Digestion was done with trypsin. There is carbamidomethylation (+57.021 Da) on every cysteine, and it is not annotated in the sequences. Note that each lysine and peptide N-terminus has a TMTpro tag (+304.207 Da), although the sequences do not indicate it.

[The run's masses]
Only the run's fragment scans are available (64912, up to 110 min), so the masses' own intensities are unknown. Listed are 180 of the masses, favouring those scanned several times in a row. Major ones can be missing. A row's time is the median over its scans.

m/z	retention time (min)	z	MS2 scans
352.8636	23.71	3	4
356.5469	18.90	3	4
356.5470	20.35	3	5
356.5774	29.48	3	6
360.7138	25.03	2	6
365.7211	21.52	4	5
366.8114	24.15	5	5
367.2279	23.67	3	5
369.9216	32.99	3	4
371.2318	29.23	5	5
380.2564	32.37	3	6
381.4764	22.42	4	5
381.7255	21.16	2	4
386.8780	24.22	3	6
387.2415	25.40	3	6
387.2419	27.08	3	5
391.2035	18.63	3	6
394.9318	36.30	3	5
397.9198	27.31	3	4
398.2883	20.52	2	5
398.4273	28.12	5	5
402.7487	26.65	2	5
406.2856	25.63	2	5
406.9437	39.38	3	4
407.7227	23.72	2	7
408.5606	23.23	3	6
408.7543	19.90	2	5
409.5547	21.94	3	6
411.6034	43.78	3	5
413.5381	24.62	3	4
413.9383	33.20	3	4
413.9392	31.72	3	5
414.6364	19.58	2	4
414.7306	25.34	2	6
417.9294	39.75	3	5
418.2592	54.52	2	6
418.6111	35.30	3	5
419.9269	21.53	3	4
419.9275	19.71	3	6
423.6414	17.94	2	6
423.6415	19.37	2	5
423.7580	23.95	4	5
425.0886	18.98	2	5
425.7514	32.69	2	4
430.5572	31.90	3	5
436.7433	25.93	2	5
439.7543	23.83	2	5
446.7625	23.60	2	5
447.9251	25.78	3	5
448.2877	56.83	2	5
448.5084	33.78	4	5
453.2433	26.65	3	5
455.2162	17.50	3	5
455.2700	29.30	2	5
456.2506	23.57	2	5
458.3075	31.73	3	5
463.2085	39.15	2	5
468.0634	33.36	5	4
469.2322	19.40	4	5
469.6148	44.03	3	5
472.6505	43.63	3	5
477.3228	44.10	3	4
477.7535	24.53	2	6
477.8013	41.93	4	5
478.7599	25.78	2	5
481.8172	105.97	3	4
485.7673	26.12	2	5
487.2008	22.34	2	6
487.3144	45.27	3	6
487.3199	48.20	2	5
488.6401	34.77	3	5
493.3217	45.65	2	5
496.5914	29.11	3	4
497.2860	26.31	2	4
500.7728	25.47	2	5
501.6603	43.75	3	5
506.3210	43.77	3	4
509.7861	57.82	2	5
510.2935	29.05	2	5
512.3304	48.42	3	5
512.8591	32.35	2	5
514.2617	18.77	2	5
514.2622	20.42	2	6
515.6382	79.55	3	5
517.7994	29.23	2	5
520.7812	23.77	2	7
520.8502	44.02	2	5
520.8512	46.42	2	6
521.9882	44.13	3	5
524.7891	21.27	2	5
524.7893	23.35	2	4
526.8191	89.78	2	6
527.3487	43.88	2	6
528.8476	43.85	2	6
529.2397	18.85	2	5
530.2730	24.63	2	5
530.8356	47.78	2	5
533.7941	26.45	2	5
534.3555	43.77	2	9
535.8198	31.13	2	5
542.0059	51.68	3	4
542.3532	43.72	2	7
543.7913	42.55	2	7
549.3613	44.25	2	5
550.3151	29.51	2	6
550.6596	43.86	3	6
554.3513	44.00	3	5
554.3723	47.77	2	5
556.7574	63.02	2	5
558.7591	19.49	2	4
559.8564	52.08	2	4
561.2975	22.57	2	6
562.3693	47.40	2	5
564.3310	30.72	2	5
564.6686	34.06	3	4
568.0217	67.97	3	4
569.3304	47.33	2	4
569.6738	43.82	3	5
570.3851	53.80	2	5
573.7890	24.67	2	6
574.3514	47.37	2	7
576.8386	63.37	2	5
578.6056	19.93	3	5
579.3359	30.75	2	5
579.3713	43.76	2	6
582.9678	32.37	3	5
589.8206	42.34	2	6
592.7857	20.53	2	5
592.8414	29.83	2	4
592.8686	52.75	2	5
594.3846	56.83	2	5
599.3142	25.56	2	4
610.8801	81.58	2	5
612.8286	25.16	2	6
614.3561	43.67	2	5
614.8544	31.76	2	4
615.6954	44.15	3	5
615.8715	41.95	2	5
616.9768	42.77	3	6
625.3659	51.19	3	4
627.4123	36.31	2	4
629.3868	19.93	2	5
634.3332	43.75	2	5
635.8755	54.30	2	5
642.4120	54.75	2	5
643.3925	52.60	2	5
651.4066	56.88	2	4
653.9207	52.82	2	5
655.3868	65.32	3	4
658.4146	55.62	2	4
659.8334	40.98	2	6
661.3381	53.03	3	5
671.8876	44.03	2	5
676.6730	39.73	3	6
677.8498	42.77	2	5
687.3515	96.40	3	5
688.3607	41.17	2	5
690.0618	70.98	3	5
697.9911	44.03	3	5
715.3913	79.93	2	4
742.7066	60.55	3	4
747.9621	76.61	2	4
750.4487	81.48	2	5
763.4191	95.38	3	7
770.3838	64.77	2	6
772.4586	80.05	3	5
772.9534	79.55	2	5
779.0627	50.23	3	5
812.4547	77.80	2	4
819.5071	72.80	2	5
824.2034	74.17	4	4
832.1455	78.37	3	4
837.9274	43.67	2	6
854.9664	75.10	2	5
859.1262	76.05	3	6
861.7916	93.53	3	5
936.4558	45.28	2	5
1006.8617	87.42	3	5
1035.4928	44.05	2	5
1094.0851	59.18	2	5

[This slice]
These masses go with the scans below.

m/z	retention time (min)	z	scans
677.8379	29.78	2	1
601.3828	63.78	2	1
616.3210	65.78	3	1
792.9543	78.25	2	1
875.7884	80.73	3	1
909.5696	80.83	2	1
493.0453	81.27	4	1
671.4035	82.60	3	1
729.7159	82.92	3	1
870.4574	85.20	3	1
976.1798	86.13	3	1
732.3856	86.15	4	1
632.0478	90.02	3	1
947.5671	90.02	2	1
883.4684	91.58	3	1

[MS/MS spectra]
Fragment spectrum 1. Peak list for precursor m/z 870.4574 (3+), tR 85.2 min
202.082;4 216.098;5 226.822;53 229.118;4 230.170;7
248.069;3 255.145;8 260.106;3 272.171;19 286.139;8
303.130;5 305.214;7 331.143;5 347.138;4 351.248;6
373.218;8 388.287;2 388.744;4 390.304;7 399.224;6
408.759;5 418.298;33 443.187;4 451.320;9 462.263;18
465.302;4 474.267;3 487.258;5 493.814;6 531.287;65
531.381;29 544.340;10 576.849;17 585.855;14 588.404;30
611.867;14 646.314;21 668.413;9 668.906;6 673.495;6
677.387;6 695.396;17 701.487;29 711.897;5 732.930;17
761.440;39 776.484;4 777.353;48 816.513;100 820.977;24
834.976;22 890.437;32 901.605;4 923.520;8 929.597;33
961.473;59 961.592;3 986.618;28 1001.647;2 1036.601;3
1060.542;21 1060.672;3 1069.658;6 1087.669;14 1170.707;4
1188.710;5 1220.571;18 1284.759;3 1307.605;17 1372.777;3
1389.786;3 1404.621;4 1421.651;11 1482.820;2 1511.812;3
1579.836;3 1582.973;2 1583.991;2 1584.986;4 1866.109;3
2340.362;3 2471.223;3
Sequences that fit:
  IIGIDLGTTNSCVAIMDGTTPR (0.99)
Identified fragments: 272.171 is y2; 373.218 is y3; 474.267 is y4; 531.287 is y5; 646.314 is y6; 777.353 is y7; 890.437 is y8; 961.473 is y9; 1060.542 is y10; 1220.571 is y11; 1307.605 is y12; 1421.651 is y13; 418.298 is b1; 531.381 is b2; 588.404 is b3; 701.487 is b4; 816.513 is b5; 929.597 is b6; 986.618 is b7; 1087.669 is b8; 1188.710 is b9; 1389.786 is b11; 255.145 is y2-NH3; 1404.621 is y13-NH3; 1069.658 is b8-H2O; 1170.707 is b9-H2O; 390.304 is a1; 673.495 is a4; 901.605 is a6; 202.082 is internal-NS; 216.098 is internal-TN; 229.118 is internal-ID; 248.069 is internal-SC; 260.106 is internal-CV; 286.139 is internal-GID; 303.130 is internal-TNS; 331.143 is internal-CVA; 347.138 is internal-SCV; 399.224 is internal-IGID; 305.214 is cleaved tag

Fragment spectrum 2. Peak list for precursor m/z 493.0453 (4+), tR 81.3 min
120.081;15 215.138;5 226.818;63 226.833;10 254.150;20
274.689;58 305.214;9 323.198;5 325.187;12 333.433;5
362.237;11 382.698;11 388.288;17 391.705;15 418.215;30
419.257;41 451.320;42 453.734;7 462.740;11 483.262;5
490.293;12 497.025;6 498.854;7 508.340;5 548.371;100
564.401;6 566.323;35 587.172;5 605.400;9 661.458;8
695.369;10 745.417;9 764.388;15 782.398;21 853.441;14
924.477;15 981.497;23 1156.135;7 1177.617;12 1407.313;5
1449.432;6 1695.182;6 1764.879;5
Sequences that fit:
  NFESAAGLTIIPK (0.99)
Identified fragments: 451.320 is y1; 548.371 is y2; 274.689 is y2²⁺; 661.458 is y3; 419.257 is b1; 566.323 is b2; 695.369 is b3; 782.398 is b4; 853.441 is b5; 924.477 is b6; 981.497 is b7; 764.388 is b4-H2O; 1177.617 is b9-H2O; 215.138 is internal-LT; 120.081 is F immonium; 305.214 is cleaved tag

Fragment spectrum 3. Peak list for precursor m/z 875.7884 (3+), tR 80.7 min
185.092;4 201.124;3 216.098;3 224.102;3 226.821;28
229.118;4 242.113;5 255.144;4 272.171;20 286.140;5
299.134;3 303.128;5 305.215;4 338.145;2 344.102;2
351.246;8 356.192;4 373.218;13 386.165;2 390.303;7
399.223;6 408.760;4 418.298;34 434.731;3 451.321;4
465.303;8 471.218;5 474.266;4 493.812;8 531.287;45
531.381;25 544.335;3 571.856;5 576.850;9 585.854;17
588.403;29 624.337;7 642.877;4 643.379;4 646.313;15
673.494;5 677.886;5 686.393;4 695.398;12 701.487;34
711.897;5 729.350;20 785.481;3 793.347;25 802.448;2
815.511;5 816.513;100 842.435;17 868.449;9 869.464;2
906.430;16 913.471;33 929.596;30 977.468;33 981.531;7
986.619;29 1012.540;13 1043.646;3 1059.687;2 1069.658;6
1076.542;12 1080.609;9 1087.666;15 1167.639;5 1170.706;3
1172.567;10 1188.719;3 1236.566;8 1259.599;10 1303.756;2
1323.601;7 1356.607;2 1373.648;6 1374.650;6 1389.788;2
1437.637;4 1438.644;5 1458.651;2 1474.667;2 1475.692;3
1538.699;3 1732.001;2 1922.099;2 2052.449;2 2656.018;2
Against scan 1, the neutral mass is about 15.99 Da heavier. Shared peaks include that scan's b8, b9, b11, y2, y3, y4, y5 and y6. Moved by the same mass: that scan's y7 to 793.347, y8 to 906.430, y9 to 977.468, y10 to 1076.542, y11 to 1236.566.
Sequences that fit:
  IIGIDLGTTNSCVAIM[+15.9949]DGTTPR (0.99)
Identified fragments: 272.171 is y2; 373.218 is y3; 474.266 is y4; 531.287 is y5; 646.313 is y6; 793.347 is y7; 906.430 is y8; 977.468 is y9; 1076.542 is y10; 1236.566 is y11; 1323.601 is y12; 1437.637 is y13; 1538.699 is y14; 418.298 is b1; 531.381 is b2; 588.403 is b3; 701.487 is b4; 816.513 is b5; 929.596 is b6; 986.619 is b7; 1087.666 is b8; 1188.719 is b9; 1389.788 is b11; 255.144 is y2-NH3; 356.192 is y3-NH3; 729.350 is y7-CH4SO; 842.435 is y8-CH4SO; 913.471 is y9-CH4SO; 1012.540 is y10-CH4SO; 1172.567 is y11-CH4SO; 1259.599 is y12-CH4SO; 1373.648 is y13-CH4SO; 1069.658 is b8-H2O; 1170.706 is b9-H2O; 390.303 is a1; 673.494 is a4; 201.124 is internal-ID-CO; 216.098 is internal-TN; 229.118 is internal-ID; 286.140 is internal-GID; 303.128 is internal-TNS; 399.223 is internal-IGID; 305.215 is cleaved tag; 1374.650 is y13-CH4SO iso1; 1438.644 is y13 iso1

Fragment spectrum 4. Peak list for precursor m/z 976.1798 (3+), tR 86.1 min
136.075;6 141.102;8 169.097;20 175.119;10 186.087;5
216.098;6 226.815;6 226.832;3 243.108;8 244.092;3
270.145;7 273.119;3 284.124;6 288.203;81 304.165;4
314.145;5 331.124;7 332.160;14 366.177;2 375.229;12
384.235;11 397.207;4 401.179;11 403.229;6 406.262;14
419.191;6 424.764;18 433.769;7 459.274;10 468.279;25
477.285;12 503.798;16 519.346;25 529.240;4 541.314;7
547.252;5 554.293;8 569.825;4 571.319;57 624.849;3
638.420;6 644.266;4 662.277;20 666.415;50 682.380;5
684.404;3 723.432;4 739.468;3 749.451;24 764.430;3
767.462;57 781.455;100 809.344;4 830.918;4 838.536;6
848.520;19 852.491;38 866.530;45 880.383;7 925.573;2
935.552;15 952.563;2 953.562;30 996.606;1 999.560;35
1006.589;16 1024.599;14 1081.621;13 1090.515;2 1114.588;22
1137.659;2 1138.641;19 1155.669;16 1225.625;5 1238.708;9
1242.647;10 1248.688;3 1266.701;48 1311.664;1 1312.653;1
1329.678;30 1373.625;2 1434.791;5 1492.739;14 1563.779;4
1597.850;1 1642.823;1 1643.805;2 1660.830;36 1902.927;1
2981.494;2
Sequences that fit:
  TLFTVSAGGQPAYSQDFAPLPADIR (0.99)
Identified fragments: 175.119 is y1; 288.203 is y2; 403.229 is y3; 571.319 is y5; 684.404 is y6; 781.455 is y7; 852.491 is y8; 999.560 is y9; 1114.588 is y10; 1242.647 is y11; 1329.678 is y12; 1492.739 is y13; 1563.779 is y14; 1660.830 is y15; 830.918 is y15²⁺; 1902.927 is y18; 406.262 is b1; 519.346 is b2; 666.415 is b3; 767.462 is b4; 866.530 is b5; 953.562 is b6; 1024.599 is b7; 1081.621 is b8; 1138.641 is b9; 1266.701 is b10; 1434.791 is b12; 1597.850 is b13; 554.293 is y5-NH3; 764.430 is y7-NH3; 1225.625 is y11-NH3; 1311.664 is y12-H2O; 1312.653 is y12-NH3; 1642.823 is y15-H2O; 1643.805 is y15-NH3; 749.451 is b4-H2O; 848.520 is b5-H2O; 935.552 is b6-H2O; 1006.589 is b7-H2O; 1248.688 is b10-H2O; 638.420 is a3; 739.468 is a4; 838.536 is a5; 996.606 is a7; 1238.708 is a10; 141.102 is internal-PA-CO; 169.097 is internal-PA; 186.087 is internal-GQ; 216.098 is internal-SQ; 243.108 is internal-GGQ; 244.092 is internal-QD; 273.119 is internal-SAGG; 284.124 is internal-PAD; 314.145 is internal-AGGQ; 331.124 is internal-SQD; 332.160 is internal-PAY; 397.207 is internal-LPAD; 419.191 is internal-PAYS; 547.252 is internal-PAYSQ; 662.277 is internal-PAYSQD; 136.075 is Y immonium

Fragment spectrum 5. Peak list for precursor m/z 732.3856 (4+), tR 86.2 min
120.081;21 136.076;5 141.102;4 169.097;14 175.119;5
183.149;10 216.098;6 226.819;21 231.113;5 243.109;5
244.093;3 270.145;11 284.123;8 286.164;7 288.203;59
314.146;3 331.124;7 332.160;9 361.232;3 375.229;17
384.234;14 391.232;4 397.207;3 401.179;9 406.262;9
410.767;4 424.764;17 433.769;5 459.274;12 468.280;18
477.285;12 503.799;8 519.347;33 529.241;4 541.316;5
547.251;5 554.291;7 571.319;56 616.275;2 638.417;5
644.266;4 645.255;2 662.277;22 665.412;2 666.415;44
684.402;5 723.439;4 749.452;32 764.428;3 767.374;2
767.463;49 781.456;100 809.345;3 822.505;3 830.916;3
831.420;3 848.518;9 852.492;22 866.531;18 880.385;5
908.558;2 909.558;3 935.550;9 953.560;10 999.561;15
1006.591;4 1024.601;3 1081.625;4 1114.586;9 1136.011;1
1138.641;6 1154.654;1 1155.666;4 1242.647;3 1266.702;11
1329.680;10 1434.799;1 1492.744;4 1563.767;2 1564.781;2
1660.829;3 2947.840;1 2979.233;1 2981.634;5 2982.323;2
Same neutral mass as scan 4, in a different charge state and at about the same time. The peaks in common include that scan's y9, y10, y11, y12, y13, y14, y15 and y15²⁺.
Sequences that fit:
  TLFTVSAGGQPAYSQDFAPLPADIR (0.99)
Identified fragments: 175.119 is y1; 288.203 is y2; 571.319 is y5; 286.164 is y5²⁺; 684.402 is y6; 781.456 is y7; 391.232 is y7²⁺; 852.492 is y8; 999.561 is y9; 1114.586 is y10; 1242.647 is y11; 1329.680 is y12; 1492.744 is y13; 1563.767 is y14; 1660.829 is y15; 830.916 is y15²⁺; 406.262 is b1; 519.347 is b2; 666.415 is b3; 767.463 is b4; 866.531 is b5; 953.560 is b6; 1024.601 is b7; 1081.625 is b8; 1138.641 is b9; 1266.702 is b10; 1434.799 is b12; 554.291 is y5-NH3; 764.428 is y7-NH3; 749.452 is b4-H2O; 848.518 is b5-H2O; 935.550 is b6-H2O; 1006.591 is b7-H2O; 638.417 is a3; 141.102 is internal-PA-CO; 169.097 is internal-PA; 216.098 is internal-SQ; 243.109 is internal-GGQ; 244.093 is internal-QD; 284.123 is internal-PAD; 314.146 is internal-AGGQ; 331.124 is internal-SQD; 332.160 is internal-PAY; 397.207 is internal-LPAD; 547.251 is internal-PAYSQ; 662.277 is internal-PAYSQD; 120.081 is F immonium; 136.076 is Y immonium; 831.420 is y15²⁺ iso1; 1564.781 is y14 iso1

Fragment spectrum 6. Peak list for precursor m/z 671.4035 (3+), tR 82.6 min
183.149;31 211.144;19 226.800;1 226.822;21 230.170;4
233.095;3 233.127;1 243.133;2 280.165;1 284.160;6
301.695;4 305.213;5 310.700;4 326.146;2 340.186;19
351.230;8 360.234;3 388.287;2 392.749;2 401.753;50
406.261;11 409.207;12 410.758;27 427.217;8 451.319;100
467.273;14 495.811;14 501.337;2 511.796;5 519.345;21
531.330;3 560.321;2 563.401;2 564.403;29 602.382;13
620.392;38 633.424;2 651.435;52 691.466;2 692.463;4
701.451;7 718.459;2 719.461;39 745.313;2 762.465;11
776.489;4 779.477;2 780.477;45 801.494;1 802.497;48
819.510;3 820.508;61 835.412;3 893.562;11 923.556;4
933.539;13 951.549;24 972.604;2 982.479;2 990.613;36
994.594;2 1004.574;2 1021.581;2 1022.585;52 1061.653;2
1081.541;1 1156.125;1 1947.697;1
Sequences that fit:
  TITVTMAPIESIK (0.99)
Identified fragments: 451.319 is y1; 564.403 is y2; 651.435 is y3; 780.477 is y4; 893.562 is y5; 990.613 is y6; 495.811 is y6²⁺; 1061.653 is y7; 531.330 is y7²⁺; 406.261 is b1; 519.345 is b2; 620.392 is b3; 719.461 is b4; 820.508 is b5; 951.549 is b6; 1022.585 is b7; 633.424 is y3-H2O; 762.465 is y4-H2O; 972.604 is y6-H2O; 501.337 is b2-H2O; 602.382 is b3-H2O; 701.451 is b4-H2O; 802.497 is b5-H2O; 933.539 is b6-H2O; 1004.574 is b7-H2O; 691.466 is a4; 923.556 is a6; 994.594 is a7; 183.149 is internal-PI-CO; 211.144 is internal-PI; 233.095 is internal-TM; 243.133 is internal-IE; 340.186 is internal-PIE; 427.217 is internal-PIES; 305.213 is cleaved tag

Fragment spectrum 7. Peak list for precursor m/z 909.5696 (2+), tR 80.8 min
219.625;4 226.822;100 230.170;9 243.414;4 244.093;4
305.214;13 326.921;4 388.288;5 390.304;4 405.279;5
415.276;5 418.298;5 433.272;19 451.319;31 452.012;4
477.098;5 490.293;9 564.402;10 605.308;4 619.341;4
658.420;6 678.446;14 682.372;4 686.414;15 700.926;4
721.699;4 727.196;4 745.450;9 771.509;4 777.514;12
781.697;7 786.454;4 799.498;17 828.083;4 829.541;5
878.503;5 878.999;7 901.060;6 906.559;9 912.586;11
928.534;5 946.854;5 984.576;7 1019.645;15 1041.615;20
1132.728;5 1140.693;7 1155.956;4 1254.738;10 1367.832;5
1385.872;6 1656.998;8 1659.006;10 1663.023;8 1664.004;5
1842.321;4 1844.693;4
Sequences that fit:
  QGPVILEVNLK (0.99)
Identified fragments: 451.319 is y1; 564.402 is y2; 678.446 is y3; 777.514 is y4; 906.559 is y5; 1019.645 is y6; 1132.728 is y7; 1385.872 is y10; 433.272 is b1; 490.293 is b2; 686.414 is b4; 799.498 is b5; 912.586 is b6; 1041.615 is b7; 1140.693 is b8; 1254.738 is b9; 1367.832 is b10; 405.279 is a1; 658.420 is a4; 901.060 is p-NH3²⁺; 305.214 is cleaved tag

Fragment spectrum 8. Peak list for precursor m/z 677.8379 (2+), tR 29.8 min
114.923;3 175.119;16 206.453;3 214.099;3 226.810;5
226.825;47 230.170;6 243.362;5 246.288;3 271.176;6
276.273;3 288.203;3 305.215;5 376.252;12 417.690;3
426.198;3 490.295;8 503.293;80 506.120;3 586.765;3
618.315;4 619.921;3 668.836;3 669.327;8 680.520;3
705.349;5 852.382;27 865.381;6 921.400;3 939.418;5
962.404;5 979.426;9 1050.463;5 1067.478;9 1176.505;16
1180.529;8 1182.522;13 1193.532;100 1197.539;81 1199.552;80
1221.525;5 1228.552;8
Sequences that fit:
  ANCSDSQLR (0.99)
Identified fragments: 175.119 is y1; 288.203 is y2; 503.293 is y4; 618.315 is y5; 705.349 is y6; 865.381 is y7; 979.426 is y8; 376.252 is b1; 490.295 is b2; 852.382 is b5; 939.418 is b6; 1067.478 is b7; 271.176 is y2-NH3; 962.404 is y8-NH3; 921.400 is b6-H2O; 668.836 is p-H2O²⁺; 669.327 is p-NH3²⁺; 305.215 is cleaved tag

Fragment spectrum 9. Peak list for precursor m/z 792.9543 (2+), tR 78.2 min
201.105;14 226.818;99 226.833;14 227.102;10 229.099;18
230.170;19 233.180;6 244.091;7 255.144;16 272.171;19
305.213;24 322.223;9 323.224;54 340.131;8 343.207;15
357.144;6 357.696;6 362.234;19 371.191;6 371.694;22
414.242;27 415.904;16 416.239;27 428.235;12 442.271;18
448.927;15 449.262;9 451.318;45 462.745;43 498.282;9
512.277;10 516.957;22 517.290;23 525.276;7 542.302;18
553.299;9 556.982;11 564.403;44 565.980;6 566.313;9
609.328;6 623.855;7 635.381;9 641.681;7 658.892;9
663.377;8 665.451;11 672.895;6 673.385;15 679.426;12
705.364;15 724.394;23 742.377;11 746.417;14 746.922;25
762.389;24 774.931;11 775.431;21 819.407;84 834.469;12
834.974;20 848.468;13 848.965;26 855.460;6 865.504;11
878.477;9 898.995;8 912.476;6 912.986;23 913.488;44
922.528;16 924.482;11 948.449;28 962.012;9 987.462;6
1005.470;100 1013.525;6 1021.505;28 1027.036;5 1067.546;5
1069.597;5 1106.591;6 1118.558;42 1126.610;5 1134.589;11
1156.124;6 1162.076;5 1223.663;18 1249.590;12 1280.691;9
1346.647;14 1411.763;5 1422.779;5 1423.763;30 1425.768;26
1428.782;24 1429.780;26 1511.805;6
Sequences that fit:
  GPGFGWDLK (0.90)
Identified fragments: 451.318 is y1; 564.403 is y2; 679.426 is y3; 865.504 is y4; 922.528 is y5; 1069.597 is y6; 1126.610 is y7; 1223.663 is y8; 362.234 is b1; 663.377 is b4; 1021.505 is b7; 1134.589 is b8; 848.468 is y4-NH3; 635.381 is a4; 1106.591 is a8; 305.213 is cleaved tag

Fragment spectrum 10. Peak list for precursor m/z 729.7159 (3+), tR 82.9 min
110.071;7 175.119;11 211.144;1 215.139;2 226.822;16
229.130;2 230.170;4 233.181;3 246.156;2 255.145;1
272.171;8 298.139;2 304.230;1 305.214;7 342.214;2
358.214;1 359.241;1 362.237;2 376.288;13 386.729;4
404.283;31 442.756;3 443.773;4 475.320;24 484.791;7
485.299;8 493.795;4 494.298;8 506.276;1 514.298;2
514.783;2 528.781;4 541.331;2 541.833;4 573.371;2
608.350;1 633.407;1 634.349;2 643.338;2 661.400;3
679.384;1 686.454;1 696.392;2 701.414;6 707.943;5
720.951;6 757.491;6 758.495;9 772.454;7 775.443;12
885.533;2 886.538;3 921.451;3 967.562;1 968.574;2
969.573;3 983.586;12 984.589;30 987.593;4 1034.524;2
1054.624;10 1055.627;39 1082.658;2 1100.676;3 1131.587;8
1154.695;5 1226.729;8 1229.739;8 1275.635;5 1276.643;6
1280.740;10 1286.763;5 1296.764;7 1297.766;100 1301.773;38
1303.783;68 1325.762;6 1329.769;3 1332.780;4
Sequences that fit:
  GIWNHGSPLFMEIEPR (0.90)
Identified fragments: 175.119 is y1; 272.171 is y2; 514.298 is y4; 643.338 is y5; 921.451 is y7; 1034.524 is y8; 1131.587 is y9; 1275.635 is y11; 362.237 is b1; 475.320 is b2; 661.400 is b3; 775.443 is b4; 528.781 is b7²⁺; 255.145 is y2-NH3; 633.407 is a3; 110.071 is H immonium; 305.214 is cleaved tag; 1276.643 is y11 iso1
Another precursor seems to contribute: VAPEALTLLAR/2 at m/z 729.45, with 246.156 is y2; 359.241 is y3; 573.371 is y5; 686.454 is y6; 701.414 is b4; 757.491 is y7; 772.454 is b5; 885.533 is b6; 886.538 is y8; 983.586 is y9; 1054.624 is y10

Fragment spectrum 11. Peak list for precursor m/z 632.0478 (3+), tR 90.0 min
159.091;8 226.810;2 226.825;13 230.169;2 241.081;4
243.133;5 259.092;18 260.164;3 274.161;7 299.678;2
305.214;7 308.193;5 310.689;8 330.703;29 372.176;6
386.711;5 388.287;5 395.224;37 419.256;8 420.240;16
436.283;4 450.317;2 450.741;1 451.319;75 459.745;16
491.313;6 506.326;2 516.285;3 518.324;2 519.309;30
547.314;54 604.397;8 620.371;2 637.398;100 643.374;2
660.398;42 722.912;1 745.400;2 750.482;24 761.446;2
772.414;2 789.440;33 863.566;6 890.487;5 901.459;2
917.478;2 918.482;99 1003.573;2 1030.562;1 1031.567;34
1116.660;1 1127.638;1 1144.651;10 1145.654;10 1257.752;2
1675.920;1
Sequences that fit:
  NQLEELLIWK (0.99)
Identified fragments: 451.319 is y1; 637.398 is y2; 750.482 is y3; 863.566 is y4; 419.256 is b1; 547.314 is b2; 660.398 is b3; 789.440 is b4; 918.482 is b5; 1031.567 is b6; 1144.651 is b7; 620.371 is y2-NH3; 310.689 is y2-NH3²⁺; 643.374 is b3-NH3; 772.414 is b4-NH3; 901.459 is b5-NH3; 761.446 is a4; 890.487 is a5; 1003.573 is a6; 1116.660 is a7; 241.081 is internal-EE-H2O; 243.133 is internal-LE; 259.092 is internal-EE; 372.176 is internal-LEE; 159.091 is W immonium; 305.214 is cleaved tag; 1145.654 is b7 iso1

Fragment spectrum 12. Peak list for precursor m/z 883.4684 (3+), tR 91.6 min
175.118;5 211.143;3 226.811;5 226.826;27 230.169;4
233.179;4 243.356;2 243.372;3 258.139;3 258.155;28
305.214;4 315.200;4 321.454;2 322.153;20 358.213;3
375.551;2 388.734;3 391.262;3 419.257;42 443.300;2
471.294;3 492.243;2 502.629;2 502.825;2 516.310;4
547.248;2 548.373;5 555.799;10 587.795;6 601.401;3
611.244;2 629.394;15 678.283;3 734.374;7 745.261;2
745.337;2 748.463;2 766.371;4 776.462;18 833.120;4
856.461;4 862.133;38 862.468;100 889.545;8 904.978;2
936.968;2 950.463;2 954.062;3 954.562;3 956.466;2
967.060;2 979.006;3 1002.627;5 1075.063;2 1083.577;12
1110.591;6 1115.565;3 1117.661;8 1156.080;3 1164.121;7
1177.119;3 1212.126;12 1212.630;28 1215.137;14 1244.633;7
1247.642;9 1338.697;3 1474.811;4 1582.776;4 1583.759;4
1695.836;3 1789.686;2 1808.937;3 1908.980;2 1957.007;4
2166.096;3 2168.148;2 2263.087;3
Sequences that fit:
  NPLFLLDEIDKMSSDM[+15.9949]R (0.99)
Identified fragments: 175.118 is y1; 322.153 is y2; 611.244 is y5; 587.795 is y7²⁺; 766.371 is y10²⁺; 936.968 is y13²⁺; 1115.565 is y16²⁺; 419.257 is b1; 516.310 is b2; 629.394 is b3; 776.462 is b4; 889.545 is b5; 1002.627 is b6; 1117.661 is b7; 1474.811 is b10; 954.062 is b11²⁺; 1164.121 is b15²⁺; 258.155 is y2-CH4SO; 547.248 is y5-CH4SO; 678.283 is y6-CH4SO; 1110.591 is y7-CH4SO; 555.799 is y7-CH4SO²⁺; 1338.697 is y9-CH4SO; 734.374 is y10-CH4SO²⁺; 1582.776 is y11-CH4SO; 1808.937 is y13-CH4SO; 1083.577 is y16-CH4SO²⁺; 391.262 is a1; 601.401 is a3; 748.463 is a4; 862.133 is p-CH4SO³⁺; 358.213 is internal-PLF; 471.294 is internal-PLFL; 305.214 is cleaved tag; 862.468 is p-CH4SO³⁺ iso1; 954.562 is b11²⁺ iso1

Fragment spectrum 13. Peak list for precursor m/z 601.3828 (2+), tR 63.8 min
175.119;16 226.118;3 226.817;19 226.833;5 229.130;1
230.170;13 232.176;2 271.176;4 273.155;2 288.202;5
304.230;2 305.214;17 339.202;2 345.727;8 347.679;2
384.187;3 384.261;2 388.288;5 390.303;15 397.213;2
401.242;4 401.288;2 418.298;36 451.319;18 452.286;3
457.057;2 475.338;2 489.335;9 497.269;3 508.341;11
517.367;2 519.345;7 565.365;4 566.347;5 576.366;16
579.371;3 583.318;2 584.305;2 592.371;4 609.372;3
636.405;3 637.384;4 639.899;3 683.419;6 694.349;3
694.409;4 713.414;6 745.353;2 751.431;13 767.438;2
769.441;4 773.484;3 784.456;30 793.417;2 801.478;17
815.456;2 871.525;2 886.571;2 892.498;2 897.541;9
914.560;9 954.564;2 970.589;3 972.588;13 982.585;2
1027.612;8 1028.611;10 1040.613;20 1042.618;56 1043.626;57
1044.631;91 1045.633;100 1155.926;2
Sequences that fit:
  ITGPQLLR (0.99)
Identified fragments: 175.119 is y1; 288.202 is y2; 401.288 is y3; 683.419 is y6; 418.298 is b1; 519.345 is b2; 576.366 is b3; 801.478 is b5; 914.560 is b6; 271.176 is y2-NH3; 384.261 is y3-NH3; 609.372 is y5-NH3; 767.438 is y7-NH3; 897.541 is b6-NH3; 390.303 is a1; 773.484 is a5; 886.571 is a6; 592.371 is p-H2O²⁺; 339.202 is internal-PQL; 384.187 is internal-TGPQ; 452.286 is internal-PQLL; 305.214 is cleaved tag

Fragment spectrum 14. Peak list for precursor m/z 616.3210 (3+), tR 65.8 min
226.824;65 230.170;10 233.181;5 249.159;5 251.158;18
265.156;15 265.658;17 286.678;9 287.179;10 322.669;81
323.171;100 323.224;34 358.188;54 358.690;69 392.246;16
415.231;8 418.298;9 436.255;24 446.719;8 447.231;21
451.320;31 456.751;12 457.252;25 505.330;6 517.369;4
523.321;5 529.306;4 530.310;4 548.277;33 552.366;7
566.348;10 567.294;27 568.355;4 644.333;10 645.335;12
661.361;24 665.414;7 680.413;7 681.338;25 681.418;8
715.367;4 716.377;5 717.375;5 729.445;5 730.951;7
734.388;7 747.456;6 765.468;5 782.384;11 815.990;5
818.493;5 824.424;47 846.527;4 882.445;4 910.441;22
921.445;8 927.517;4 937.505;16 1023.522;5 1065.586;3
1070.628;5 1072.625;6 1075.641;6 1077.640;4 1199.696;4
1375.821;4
Sequences that fit:
  MMNTQIYITGTNR (0.99)
Identified fragments: 447.231 is y4; 548.277 is y5; 661.361 is y6; 824.424 is y7; 937.505 is y8; 436.255 is b1; 567.294 is b2; 681.338 is b3; 782.384 is b4; 910.441 is b5; 1023.522 is b6; 644.333 is y6-NH3; 322.669 is y6-NH3²⁺; 882.445 is a5

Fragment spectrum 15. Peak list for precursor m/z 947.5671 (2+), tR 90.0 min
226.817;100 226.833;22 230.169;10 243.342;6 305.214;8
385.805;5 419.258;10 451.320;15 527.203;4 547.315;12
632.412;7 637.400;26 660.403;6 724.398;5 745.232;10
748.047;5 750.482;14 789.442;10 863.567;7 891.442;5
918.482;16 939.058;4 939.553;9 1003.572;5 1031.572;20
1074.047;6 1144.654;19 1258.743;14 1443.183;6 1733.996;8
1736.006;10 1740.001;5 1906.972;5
Same neutral mass as scan 11, at another charge and at about the same time. Shared peaks include scan 11's b4, b5, b6, b7, y1, y2, y3 and y4.
Sequences that fit:
  NQLEELLIWK (0.99)
Identified fragments: 451.320 is y1; 637.400 is y2; 750.482 is y3; 863.567 is y4; 419.258 is b1; 547.315 is b2; 660.403 is b3; 789.442 is b4; 918.482 is b5; 1031.572 is b6; 1144.654 is b7; 1003.572 is a6; 939.058 is p-NH3²⁺; 305.214 is cleaved tag; 939.553 is p-NH3²⁺ iso1

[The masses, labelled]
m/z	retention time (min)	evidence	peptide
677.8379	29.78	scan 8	ANCSDSQLR
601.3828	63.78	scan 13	ITGPQLLR
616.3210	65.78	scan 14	MMNTQIYITGTNR
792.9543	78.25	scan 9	GPGFGWDLK
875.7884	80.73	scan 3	IIGIDLGTTNSCVAIM[+15.9949]DGTTPR
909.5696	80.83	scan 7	QGPVILEVNLK
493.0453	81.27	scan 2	NFESAAGLTIIPK
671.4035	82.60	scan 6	TITVTMAPIESIK
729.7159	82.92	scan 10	GIWNHGSPLFMEIEPR
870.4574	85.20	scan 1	IIGIDLGTTNSCVAIMDGTTPR
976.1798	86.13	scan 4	TLFTVSAGGQPAYSQDFAPLPADIR
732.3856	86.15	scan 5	TLFTVSAGGQPAYSQDFAPLPADIR
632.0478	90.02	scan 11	NQLEELLIWK
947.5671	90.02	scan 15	NQLEELLIWK
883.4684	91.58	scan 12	NPLFLLDEIDKMSSDM[+15.9949]R